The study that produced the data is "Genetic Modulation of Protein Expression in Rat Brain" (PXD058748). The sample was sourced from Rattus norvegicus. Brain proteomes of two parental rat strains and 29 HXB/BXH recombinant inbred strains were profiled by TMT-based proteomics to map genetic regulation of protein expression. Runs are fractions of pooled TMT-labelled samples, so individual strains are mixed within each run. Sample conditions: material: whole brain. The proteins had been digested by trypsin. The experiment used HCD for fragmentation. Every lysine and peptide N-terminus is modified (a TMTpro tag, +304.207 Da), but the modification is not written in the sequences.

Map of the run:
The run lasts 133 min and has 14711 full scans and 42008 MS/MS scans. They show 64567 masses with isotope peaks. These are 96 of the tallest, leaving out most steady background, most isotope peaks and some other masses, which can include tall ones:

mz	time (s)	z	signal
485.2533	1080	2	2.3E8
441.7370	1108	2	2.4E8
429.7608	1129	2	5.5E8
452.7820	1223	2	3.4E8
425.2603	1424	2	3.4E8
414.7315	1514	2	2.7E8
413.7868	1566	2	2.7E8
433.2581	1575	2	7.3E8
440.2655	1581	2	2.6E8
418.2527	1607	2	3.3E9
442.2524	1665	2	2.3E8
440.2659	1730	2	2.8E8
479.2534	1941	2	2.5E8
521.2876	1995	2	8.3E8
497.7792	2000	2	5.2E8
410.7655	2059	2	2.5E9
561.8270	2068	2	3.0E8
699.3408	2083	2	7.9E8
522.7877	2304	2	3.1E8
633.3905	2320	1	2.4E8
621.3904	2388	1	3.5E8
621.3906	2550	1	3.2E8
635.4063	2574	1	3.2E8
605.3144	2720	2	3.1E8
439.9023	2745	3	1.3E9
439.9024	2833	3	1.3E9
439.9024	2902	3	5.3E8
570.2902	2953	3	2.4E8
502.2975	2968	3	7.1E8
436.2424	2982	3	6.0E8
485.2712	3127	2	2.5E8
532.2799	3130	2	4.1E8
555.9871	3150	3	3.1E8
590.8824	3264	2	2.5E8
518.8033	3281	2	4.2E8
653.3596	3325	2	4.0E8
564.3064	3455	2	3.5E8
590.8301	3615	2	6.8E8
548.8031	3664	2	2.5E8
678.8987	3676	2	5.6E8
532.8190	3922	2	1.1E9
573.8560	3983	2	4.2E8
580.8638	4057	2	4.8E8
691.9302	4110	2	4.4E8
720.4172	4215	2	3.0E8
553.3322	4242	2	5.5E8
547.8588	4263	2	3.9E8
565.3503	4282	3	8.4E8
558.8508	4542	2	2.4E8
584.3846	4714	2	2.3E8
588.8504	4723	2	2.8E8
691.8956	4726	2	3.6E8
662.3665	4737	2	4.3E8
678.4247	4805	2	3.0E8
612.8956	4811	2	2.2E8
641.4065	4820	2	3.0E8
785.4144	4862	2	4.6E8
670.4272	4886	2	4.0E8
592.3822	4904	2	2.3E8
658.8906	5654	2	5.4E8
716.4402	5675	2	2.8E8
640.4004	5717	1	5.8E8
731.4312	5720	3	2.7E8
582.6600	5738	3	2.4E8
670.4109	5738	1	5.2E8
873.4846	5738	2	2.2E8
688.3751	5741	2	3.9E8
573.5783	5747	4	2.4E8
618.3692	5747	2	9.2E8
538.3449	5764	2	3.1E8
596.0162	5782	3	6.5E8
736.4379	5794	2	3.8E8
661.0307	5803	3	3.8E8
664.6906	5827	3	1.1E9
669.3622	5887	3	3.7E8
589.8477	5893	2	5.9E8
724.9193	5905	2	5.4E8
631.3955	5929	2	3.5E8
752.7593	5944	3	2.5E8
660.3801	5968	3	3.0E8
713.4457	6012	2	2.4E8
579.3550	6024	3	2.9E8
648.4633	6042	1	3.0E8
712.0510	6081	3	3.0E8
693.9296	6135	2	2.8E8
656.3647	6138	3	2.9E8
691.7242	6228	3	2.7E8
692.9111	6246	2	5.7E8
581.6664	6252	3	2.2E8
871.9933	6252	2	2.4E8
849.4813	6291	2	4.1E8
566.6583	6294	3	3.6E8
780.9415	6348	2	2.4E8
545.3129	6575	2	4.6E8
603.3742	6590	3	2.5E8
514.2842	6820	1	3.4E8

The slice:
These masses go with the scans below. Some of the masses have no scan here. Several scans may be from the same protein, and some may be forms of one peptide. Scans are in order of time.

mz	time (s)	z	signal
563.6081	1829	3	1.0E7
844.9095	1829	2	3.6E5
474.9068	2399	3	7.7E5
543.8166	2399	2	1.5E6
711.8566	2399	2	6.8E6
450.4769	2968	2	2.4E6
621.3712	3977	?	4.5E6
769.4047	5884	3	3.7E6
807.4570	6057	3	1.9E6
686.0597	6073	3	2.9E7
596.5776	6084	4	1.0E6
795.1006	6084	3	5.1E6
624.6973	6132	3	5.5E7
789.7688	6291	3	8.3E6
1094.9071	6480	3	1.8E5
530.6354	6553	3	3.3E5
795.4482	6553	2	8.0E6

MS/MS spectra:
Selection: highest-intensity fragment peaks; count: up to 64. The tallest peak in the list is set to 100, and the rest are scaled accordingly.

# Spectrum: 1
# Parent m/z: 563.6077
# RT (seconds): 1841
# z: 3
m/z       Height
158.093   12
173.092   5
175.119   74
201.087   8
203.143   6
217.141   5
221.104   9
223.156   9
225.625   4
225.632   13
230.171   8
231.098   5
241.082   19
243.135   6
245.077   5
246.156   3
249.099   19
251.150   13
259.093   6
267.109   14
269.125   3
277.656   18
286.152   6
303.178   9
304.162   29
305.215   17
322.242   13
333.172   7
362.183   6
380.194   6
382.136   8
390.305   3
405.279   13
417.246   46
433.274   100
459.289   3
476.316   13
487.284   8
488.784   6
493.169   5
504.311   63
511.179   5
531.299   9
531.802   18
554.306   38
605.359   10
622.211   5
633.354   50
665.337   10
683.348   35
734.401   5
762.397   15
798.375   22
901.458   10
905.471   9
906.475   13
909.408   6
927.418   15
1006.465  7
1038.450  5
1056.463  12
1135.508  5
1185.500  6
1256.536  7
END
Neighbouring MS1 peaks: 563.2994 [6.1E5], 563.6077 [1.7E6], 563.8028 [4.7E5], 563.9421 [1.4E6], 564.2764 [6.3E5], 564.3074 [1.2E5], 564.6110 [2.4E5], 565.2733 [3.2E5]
Identified fragments: 175.119 (y1) | 304.162 (y2) | 417.246 (y3) | 554.306 (y4) | 277.656 (y4^2+) | 683.348 (y5) | 798.375 (y6) | 927.418 (y7) | 1056.463 (y8) | 1185.500 (y9) | 1256.536 (y10) | 433.274 (b1) | 504.311 (b2) | 633.354 (b3) | 762.397 (b4) | 1006.465 (b6) | 1135.508 (b7) | 158.093 (y1-NH3) | 286.152 (y2-H2O) | 665.337 (y5-H2O) | 333.172 (y5-H2O^2+) | 909.408 (y7-H2O) | 1038.450 (y8-H2O) | 487.284 (b2-NH3) | 405.279 (a1) | 476.316 (a2) | 605.359 (a3) | 734.401 (a4) | 173.092 (internal-AE-CO) | 201.087 (internal-AE) | 223.156 (internal-HL-CO) | 231.098 (internal-EE-CO) | 241.082 (internal-EE-H2O) | 243.135 (internal-LE) | 245.077 (internal-ED) | 249.099 (internal-EH-H2O) | 251.150 (internal-HL) | 259.093 (internal-EE) | 267.109 (internal-EH) | 362.183 (internal-EHL-H2O) | 380.194 (internal-EHL) | 382.136 (internal-DEH) | 511.179 (internal-EDEH) | 305.215 (whole tag)
Assignment: QAEEEDEHLER
Match probability: 99%
From: EH domain binding protein 1 (Ehbp1, F1LVX2)

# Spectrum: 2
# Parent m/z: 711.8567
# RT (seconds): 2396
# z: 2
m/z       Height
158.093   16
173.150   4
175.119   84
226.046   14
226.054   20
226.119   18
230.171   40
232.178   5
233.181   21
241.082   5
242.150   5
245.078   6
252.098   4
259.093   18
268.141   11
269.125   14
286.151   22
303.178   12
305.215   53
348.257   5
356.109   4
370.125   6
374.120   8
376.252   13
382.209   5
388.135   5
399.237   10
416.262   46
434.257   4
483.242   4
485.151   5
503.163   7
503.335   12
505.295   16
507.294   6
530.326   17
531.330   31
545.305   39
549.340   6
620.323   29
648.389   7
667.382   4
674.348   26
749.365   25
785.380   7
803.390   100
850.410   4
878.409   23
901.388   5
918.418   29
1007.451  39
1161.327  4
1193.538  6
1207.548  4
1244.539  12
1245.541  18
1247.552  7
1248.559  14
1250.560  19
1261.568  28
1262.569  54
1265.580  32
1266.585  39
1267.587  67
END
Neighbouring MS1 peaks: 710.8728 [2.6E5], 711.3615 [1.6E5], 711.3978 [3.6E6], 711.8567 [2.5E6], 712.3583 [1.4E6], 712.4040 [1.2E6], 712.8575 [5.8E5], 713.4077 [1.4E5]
Identified fragments: 175.119 (y1) | 303.178 (y2) | 416.262 (y3) | 545.305 (y4) | 674.348 (y5) | 803.390 (y6) | 918.418 (y7) | 376.252 (b1) | 505.295 (b2) | 620.323 (b3) | 749.365 (b4) | 878.409 (b5) | 1007.451 (b6) | 158.093 (y1-NH3) | 286.151 (y2-NH3) | 399.237 (y3-NH3) | 785.380 (y6-H2O) | 901.388 (y7-NH3) | 348.257 (a1) | 850.410 (a5) | 241.082 (internal-EE-H2O) | 242.150 (internal-LQ) | 245.078 (internal-ED) | 259.093 (internal-EE) | 356.109 (internal-EDE-H2O) | 370.125 (internal-EEE-H2O) | 374.120 (internal-EDE) | 388.135 (internal-EEE) | 503.163 (internal-EDEE) | 305.215 (whole tag)
Assignment: AEDEEELQR
Match probability: 99%
From: Inverted formin 2 (Inf2, A0ABK0LVR6)

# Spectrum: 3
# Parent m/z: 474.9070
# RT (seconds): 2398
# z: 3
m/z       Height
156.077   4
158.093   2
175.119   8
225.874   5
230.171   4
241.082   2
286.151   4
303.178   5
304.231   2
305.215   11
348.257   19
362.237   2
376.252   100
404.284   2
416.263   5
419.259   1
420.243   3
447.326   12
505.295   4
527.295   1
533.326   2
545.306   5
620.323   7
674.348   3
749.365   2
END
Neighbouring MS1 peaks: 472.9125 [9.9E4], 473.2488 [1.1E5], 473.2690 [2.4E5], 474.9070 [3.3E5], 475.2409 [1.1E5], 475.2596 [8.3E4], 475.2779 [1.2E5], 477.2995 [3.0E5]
The same neutral mass as scan 2, in a different charge state and at about the same time. Recurring here: that scan's b2, b3, b4, y1, y2, y3, y4 and y5.
Identified fragments: 175.119 (y1) | 303.178 (y2) | 416.263 (y3) | 545.306 (y4) | 674.348 (y5) | 376.252 (b1) | 505.295 (b2) | 620.323 (b3) | 749.365 (b4) | 158.093 (y1-NH3) | 286.151 (y2-NH3) | 527.295 (y4-H2O) | 348.257 (a1) | 305.215 (whole tag)
Assignment: AEDEEELQR
Match probability: 99%
From: Inverted formin 2 (Inf2, A0ABK0LVR6)

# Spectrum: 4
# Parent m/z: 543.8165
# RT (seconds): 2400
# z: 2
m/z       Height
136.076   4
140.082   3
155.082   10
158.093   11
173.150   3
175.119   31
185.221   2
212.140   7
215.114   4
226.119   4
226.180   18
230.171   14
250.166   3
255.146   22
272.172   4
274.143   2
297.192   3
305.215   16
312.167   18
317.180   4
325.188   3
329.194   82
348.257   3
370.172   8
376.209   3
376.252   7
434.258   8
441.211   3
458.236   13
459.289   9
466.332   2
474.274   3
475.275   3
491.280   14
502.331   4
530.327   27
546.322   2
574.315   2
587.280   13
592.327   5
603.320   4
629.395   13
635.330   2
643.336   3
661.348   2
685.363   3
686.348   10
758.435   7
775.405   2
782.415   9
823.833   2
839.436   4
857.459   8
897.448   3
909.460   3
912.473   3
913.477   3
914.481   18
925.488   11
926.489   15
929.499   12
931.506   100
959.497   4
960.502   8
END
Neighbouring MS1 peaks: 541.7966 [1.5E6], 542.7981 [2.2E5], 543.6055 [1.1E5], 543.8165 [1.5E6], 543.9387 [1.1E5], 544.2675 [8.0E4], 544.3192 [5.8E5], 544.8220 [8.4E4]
Identified fragments: 175.119 (y1) | 272.172 (y2) | 329.194 (y3) | 458.236 (y4) | 685.363 (y7) | 459.289 (b2) | 530.327 (b3) | 629.395 (b4) | 758.435 (b5) | 158.093 (y1-NH3) | 255.146 (y2-NH3) | 312.167 (y3-NH3) | 441.211 (y4-NH3) | 502.331 (a3) | 305.215 (whole tag)
Assignment: PGAVEGPR
Match probability: 99%
From: Calcium/calmodulin-dependent protein kinase type 1 (Camk1, Q63450)

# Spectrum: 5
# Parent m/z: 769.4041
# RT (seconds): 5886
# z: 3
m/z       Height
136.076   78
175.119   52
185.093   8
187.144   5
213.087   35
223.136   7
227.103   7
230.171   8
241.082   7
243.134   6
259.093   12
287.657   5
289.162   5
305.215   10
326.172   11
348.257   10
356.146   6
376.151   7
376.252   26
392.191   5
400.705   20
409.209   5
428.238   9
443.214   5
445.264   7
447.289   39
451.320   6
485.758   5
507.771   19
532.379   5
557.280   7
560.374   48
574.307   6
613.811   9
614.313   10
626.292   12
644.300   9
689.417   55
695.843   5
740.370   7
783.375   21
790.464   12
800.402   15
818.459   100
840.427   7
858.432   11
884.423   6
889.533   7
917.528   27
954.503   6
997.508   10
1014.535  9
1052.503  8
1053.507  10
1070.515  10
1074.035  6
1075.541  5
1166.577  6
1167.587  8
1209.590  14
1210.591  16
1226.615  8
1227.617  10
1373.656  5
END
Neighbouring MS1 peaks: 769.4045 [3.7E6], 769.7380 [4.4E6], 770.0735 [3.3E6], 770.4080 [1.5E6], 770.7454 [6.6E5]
Identified fragments: 175.119 (y1) | 445.264 (y3) | 223.136 (y3^2+) | 574.307 (y4) | 287.657 (y4^2+) | 800.402 (y6) | 400.705 (y6^2+) | 1014.535 (y8) | 507.771 (y8^2+) | 1226.615 (y10) | 613.811 (y10^2+) | 376.252 (b1) | 447.289 (b2) | 560.374 (b3) | 689.417 (b4) | 818.459 (b5) | 917.528 (b6) | 428.238 (y3-NH3) | 557.280 (y4-NH3) | 783.375 (y6-NH3) | 392.191 (y6-NH3^2+) | 884.423 (y7-NH3) | 997.508 (y8-NH3) | 1209.590 (y10-NH3) | 348.257 (a1) | 532.379 (a3) | 790.464 (a5) | 889.533 (a6) | 185.093 (internal-PD-CO) | 213.087 (internal-PD) | 227.103 (internal-PE) | 241.082 (internal-EE-H2O) | 243.134 (internal-LE) | 259.093 (internal-EE) | 326.172 (internal-PDL) | 356.146 (internal-PEE) | 376.151 (internal-YPD) | 443.214 (internal-ALEE) | 626.292 (internal-PEENR) | 136.076 (imm Y) | 305.215 (whole tag) | 614.313 (y10^2+ M+1) | 1210.591 (y10-NH3 M+1) | 1227.617 (y10 M+1)
Assignment: AALEEVYPDLTPEENRR
Match probability: 99%
From: 5'-3' exoribonuclease (Xrn2, A6K799)

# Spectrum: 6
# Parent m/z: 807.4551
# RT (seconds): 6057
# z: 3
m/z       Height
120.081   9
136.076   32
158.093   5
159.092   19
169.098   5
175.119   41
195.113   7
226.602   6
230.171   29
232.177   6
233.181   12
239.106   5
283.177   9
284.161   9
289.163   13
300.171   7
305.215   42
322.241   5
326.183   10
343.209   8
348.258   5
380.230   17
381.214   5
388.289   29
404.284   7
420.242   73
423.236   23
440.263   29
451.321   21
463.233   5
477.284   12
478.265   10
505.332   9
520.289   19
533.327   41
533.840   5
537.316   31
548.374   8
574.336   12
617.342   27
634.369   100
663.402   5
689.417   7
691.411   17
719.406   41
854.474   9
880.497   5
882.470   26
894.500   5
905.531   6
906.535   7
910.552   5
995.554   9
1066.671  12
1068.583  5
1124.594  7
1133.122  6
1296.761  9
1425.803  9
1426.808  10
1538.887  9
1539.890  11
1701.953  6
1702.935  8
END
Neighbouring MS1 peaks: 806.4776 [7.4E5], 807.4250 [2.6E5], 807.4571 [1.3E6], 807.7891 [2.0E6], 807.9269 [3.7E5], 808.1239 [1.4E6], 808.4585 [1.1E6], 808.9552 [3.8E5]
Identified fragments: 175.119 (y1) | 343.209 (y3) | 440.263 (y4) | 537.316 (y5) | 634.369 (y6) | 1066.671 (y7) | 533.840 (y7^2+) | 1296.761 (y9) | 1425.803 (y10) | 1538.887 (y11) | 1701.953 (y12) | 420.242 (b1) | 533.327 (b2) | 719.406 (b3) | 882.470 (b4) | 995.554 (b5) | 1124.594 (b6) | 158.093 (y1-NH3) | 326.183 (y3-NH3) | 423.236 (y4-NH3) | 520.289 (y5-NH3) | 617.342 (y6-NH3) | 505.332 (a2) | 691.411 (a3) | 854.474 (a4) | 169.098 (internal-PA) | 195.113 (internal-PP) | 300.171 (internal-LW) | 463.233 (internal-LWY) | 663.402 (internal-TEK) | 136.076 (imm Y) | 159.092 (imm W) | 305.215 (whole tag) | 1426.808 (y10 M+1) | 1539.890 (y11 M+1)
Assignment: DLWYLETEKPPPPAR
Match probability: 99%
From: Host cell factor 1 (Hcfc1, D3ZN95)

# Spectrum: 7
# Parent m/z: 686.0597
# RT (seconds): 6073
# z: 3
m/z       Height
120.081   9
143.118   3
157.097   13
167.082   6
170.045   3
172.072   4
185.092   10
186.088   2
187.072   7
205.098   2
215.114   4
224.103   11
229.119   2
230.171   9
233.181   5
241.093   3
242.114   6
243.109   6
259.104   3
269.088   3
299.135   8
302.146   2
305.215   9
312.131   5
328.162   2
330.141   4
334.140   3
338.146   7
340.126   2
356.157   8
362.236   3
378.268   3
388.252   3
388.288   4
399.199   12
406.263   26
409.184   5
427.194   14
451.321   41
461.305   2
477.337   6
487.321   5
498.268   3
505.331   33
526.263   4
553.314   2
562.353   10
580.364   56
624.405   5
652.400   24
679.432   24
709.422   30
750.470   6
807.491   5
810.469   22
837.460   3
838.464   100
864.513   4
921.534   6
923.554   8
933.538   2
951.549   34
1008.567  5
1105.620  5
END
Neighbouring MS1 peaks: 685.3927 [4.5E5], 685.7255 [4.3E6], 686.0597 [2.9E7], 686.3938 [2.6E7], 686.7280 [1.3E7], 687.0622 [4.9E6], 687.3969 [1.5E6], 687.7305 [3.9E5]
Identified fragments: 451.321 (y1) | 580.364 (y2) | 679.432 (y3) | 750.470 (y4) | 807.491 (y5) | 864.513 (y6) | 921.534 (y7) | 1008.567 (y8) | 1105.620 (y9) | 553.314 (y9^2+) | 406.263 (b1) | 505.331 (b2) | 652.400 (b3) | 709.422 (b4) | 838.464 (b5) | 951.549 (b6) | 562.353 (y2-H2O) | 487.321 (b2-H2O) | 933.538 (b6-H2O) | 378.268 (a1) | 477.337 (a2) | 624.405 (a3) | 810.469 (a5) | 923.554 (a6) | 157.097 (internal-PS-CO) | 167.082 (internal-PS-H2O) | 172.072 (internal-GGG) | 185.092 (internal-PS) | 186.088 (internal-GGA) | 187.072 (internal-GE) | 205.098 (internal-FG) | 224.103 (internal-PSG-H2O) | 229.119 (internal-VE) | 242.114 (internal-PSG) | 243.109 (internal-GGGA) | 259.104 (internal-SGGG) | 299.135 (internal-PSGG) | 334.140 (internal-FGE) | 356.157 (internal-PSGGG) | 427.194 (internal-PSGGGA) | 120.081 (imm F) | 305.215 (whole tag)
Assignment: TVFGELPSGGGAVEK
Match probability: 99%
From: Galactose mutarotase (Galm, Q66HG4)

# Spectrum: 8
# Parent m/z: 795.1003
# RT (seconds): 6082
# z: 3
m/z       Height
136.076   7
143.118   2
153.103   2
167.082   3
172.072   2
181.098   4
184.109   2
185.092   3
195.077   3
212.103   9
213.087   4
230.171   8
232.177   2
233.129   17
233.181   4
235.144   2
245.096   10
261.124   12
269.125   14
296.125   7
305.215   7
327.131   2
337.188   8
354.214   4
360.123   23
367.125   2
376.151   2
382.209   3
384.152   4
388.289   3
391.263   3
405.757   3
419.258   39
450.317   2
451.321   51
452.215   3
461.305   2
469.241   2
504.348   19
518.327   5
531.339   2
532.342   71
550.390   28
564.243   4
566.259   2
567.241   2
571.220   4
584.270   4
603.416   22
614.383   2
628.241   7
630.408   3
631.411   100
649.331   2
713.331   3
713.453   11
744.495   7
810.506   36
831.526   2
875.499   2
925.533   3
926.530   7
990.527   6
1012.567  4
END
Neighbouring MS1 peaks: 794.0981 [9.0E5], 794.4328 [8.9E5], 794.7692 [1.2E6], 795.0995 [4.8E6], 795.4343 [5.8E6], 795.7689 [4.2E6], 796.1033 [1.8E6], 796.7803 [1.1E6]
Identified fragments: 451.321 (y1) | 550.390 (y2) | 713.453 (y3) | 810.506 (y4) | 405.757 (y4^2+) | 925.533 (y5) | 1012.567 (y6) | 419.258 (b1) | 532.342 (b2) | 631.411 (b3) | 875.499 (b5) | 990.527 (b6) | 614.383 (b3-NH3) | 926.530 (b6-CH4SO) | 391.263 (a1) | 504.348 (a2) | 603.416 (a3) | 172.072 (internal-NG) | 184.109 (internal-PN-CO) | 185.092 (internal-DP-CO) | 212.103 (internal-PN) | 213.087 (internal-DP) | 233.129 (internal-PY-CO) | 245.096 (internal-PM[+15.9949]) | 261.124 (internal-PY) | 269.125 (internal-PNG) | 327.131 (internal-DPN) | 360.123 (internal-PM[+15.9949]D) | 376.151 (internal-DPY) | 382.209 (internal-PNGL) | 384.152 (internal-DPNG) | 469.241 (internal-PNGLS) | 571.220 (internal-PM[+15.9949]DPN) | 584.270 (internal-PNGLSD) | 628.241 (internal-PM[+15.9949]DPNG) | 136.076 (imm Y) | 305.215 (whole tag)
Assignment: NLVPM[+15.9949]DPNGLSDPYVK
Match probability: 99%
From: Protein kinase C beta type (Prkcb, P68403)

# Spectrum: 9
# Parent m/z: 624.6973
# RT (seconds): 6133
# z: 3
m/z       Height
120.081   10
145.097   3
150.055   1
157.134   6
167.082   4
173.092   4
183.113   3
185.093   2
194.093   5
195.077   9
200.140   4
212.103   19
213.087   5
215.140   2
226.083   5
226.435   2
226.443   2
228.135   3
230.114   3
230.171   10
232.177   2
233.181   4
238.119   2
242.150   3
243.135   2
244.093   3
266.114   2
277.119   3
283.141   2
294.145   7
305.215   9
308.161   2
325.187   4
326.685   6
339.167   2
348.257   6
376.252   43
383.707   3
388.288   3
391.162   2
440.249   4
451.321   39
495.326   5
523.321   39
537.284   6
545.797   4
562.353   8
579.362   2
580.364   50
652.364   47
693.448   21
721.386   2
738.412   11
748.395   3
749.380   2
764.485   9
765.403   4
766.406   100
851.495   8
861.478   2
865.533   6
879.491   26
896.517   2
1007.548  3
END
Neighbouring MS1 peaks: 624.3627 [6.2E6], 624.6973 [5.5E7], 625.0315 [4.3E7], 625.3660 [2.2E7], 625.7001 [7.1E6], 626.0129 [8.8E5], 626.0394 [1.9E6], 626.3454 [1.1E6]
Identified fragments: 451.321 (y1) | 580.364 (y2) | 693.448 (y3) | 764.485 (y4) | 865.533 (y5) | 376.252 (b1) | 523.321 (b2) | 652.364 (b3) | 766.406 (b4) | 879.491 (b5) | 1007.548 (b6) | 562.353 (y2-H2O) | 748.395 (b4-H2O) | 749.380 (b4-NH3) | 861.478 (b5-H2O) | 348.257 (a1) | 495.326 (a2) | 738.412 (a4) | 851.495 (a5) | 145.097 (internal-TA-CO) | 173.092 (internal-TA) | 200.140 (internal-NL-CO) | 212.103 (internal-QT-H2O) | 215.140 (internal-IE-CO) | 226.083 (internal-EN-H2O) | 228.135 (internal-NL) | 230.114 (internal-QT) | 242.150 (internal-LQ) | 243.135 (internal-IE) | 244.093 (internal-EN) | 277.119 (internal-FE) | 391.162 (internal-FEN) | 120.081 (imm F) | 305.215 (whole tag)
Assignment: AFENLQTAIEK
Match probability: 99%
From: Protein associated with LIN7 2, MAGUK p55 family member (Pals2, B5DFE0)

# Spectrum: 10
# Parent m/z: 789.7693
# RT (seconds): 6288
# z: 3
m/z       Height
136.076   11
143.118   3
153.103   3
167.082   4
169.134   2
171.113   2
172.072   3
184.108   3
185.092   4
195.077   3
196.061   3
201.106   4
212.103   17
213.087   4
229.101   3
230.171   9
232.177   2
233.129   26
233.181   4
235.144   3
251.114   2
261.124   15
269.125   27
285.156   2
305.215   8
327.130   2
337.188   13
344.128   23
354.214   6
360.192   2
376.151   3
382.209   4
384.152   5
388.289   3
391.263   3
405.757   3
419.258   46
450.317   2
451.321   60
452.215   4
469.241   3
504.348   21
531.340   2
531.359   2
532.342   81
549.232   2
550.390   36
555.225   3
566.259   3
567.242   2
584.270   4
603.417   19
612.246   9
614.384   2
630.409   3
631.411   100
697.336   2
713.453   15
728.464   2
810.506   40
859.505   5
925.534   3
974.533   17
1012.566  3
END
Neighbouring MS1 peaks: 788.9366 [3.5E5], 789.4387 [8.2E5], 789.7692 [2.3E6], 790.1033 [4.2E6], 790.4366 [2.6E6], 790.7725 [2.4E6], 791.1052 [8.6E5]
Compared with scan 8, the neutral mass is about 15.99 Da lighter. The peaks in common include that scan's b3, y1, y2, y3, y4, y4^2+, y5 and y6. Shifted by that mass: scan 8's b5 to 859.505, b6 to 974.533.
Identified fragments: 451.321 (y1) | 550.390 (y2) | 713.453 (y3) | 810.506 (y4) | 405.757 (y4^2+) | 925.534 (y5) | 1012.566 (y6) | 419.258 (b1) | 532.342 (b2) | 631.411 (b3) | 728.464 (b4) | 859.505 (b5) | 974.533 (b6) | 614.384 (b3-NH3) | 391.263 (a1) | 504.348 (a2) | 603.417 (a3) | 143.118 (internal-GL-CO) | 171.113 (internal-GL) | 172.072 (internal-NG) | 184.108 (internal-PN-CO) | 185.092 (internal-DP-CO) | 201.106 (internal-PM-CO) | 212.103 (internal-PN) | 213.087 (internal-DP) | 229.101 (internal-PM) | 233.129 (internal-PY-CO) | 261.124 (internal-PY) | 269.125 (internal-PNG) | 285.156 (internal-NGL) | 327.130 (internal-DPN) | 344.128 (internal-PMD) | 360.192 (internal-PYV) | 376.151 (internal-DPY) | 382.209 (internal-PNGL) | 384.152 (internal-DPNG) | 469.241 (internal-PNGLS) | 555.225 (internal-PMDPN) | 584.270 (internal-PNGLSD) | 612.246 (internal-PMDPNG) | 136.076 (imm Y) | 305.215 (whole tag)
Assignment: NLVPMDPNGLSDPYVK
Match probability: 99%
From: Protein kinase C beta type (Prkcb, P68403)

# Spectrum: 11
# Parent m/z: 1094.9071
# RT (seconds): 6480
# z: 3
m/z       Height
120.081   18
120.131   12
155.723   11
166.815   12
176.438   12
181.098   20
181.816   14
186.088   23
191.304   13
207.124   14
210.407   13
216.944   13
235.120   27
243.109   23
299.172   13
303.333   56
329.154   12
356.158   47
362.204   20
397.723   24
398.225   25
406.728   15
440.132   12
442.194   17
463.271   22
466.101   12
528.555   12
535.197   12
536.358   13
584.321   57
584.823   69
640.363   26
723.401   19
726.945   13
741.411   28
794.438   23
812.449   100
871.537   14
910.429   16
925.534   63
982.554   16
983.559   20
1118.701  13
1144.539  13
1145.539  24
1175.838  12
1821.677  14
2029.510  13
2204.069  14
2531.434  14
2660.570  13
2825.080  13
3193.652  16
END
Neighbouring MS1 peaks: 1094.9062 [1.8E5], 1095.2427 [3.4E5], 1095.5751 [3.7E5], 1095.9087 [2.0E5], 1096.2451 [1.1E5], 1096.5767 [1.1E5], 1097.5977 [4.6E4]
Identified fragments: 356.158 (y3) | 910.429 (y8) | 1144.539 (y10) | 640.363 (b3) | 741.411 (b4) | 812.449 (b5) | 925.534 (b6) | 982.554 (b7) | 723.401 (b4-H2O) | 794.438 (b5-H2O) | 243.109 (internal-GQG) | 299.172 (internal-LGQ) | 442.194 (internal-PDTQ) | 120.081 (imm F)
Assignment: TYATALGQGAFLPTELSLPHPDTQIHAE
Match probability: 90%
From: Rho GTPase activating protein 32 (Arhgap32, A0ABK0LN08)

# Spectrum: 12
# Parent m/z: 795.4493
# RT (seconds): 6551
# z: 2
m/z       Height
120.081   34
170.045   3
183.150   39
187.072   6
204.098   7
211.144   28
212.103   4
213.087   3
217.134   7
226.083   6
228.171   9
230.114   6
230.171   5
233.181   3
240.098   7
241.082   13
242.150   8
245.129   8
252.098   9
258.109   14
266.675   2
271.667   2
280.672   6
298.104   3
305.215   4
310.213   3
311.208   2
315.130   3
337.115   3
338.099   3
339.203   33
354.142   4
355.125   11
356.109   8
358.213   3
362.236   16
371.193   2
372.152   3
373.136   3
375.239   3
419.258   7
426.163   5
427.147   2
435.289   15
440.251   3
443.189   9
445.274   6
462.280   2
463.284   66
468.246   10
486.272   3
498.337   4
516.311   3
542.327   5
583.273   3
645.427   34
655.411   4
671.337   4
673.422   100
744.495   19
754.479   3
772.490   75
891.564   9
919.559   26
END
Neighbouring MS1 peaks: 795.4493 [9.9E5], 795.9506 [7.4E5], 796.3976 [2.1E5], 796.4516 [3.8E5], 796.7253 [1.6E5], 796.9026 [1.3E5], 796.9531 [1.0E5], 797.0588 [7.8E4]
Identified fragments: 204.098 (y2) | 671.337 (y6) | 362.236 (b1) | 463.284 (b2) | 673.422 (b4) | 772.490 (b5) | 919.559 (b6) | 187.072 (y2-NH3) | 315.130 (y3-H2O) | 443.189 (y4-H2O) | 445.274 (b2-H2O) | 542.327 (b3-H2O) | 655.411 (b4-H2O) | 754.479 (b5-H2O) | 435.289 (a2) | 645.427 (a4) | 744.495 (a5) | 891.564 (a6) | 183.150 (internal-PL-CO) | 211.144 (internal-PL) | 217.134 (internal-FP-CO) | 230.114 (internal-QE-CO) | 240.098 (internal-QE-H2O) | 242.150 (internal-LQ) | 245.129 (internal-FP) | 258.109 (internal-QE) | 310.213 (internal-PLV) | 339.203 (internal-PLQ) | 354.142 (internal-QEN-H2O) | 358.213 (internal-FPL) | 371.193 (internal-LQE) | 372.152 (internal-QEN) | 468.246 (internal-PLQE) | 486.272 (internal-FPLQ) | 120.081 (imm F) | 305.215 (whole tag)
Assignment: GTPLVFPLQENA
Match probability: 99%
From: Sodium/hydrogen exchanger (Slc9a7, A0ABK0LXD6)

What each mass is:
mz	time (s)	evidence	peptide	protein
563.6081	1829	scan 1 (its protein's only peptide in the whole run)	QAEEEDEHLER	Ehbp1 (rests on one peptide)
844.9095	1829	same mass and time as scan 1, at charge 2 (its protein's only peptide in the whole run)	QAEEEDEHLER	Ehbp1 (rests on one peptide)
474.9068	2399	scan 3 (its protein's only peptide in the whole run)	AEDEEELQR	Inf2 (rests on one peptide)
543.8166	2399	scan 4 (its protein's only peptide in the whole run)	PGAVEGPR	Camk1 (rests on one peptide)
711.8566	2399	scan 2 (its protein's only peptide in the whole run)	AEDEEELQR	Inf2 (rests on one peptide)
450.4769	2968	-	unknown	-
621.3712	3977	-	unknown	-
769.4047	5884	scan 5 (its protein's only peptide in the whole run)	AALEEVYPDLTPEENRR	Xrn2 (rests on one peptide)
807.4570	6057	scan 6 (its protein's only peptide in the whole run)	DLWYLETEKPPPPAR	Hcfc1 (rests on one peptide)
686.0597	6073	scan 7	TVFGELPSGGGAVEK	Galm
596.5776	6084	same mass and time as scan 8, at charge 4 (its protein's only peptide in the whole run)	NLVPM[+15.9949]DPNGLSDPYVK	Prkcb (rests on one peptide)
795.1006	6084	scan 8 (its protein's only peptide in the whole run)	NLVPM[+15.9949]DPNGLSDPYVK	Prkcb (rests on one peptide)
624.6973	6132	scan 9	AFENLQTAIEK	Pals2
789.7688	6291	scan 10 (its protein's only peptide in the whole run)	NLVPMDPNGLSDPYVK	Prkcb (rests on one peptide)
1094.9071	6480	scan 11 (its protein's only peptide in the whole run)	TYATALGQGAFLPTELSLPHPDTQIHAE	Arhgap32 (rests on one peptide)
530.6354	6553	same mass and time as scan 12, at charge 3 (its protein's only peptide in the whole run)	GTPLVFPLQENA	Slc9a7 (rests on one peptide)
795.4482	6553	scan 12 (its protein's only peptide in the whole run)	GTPLVFPLQENA	Slc9a7 (rests on one peptide)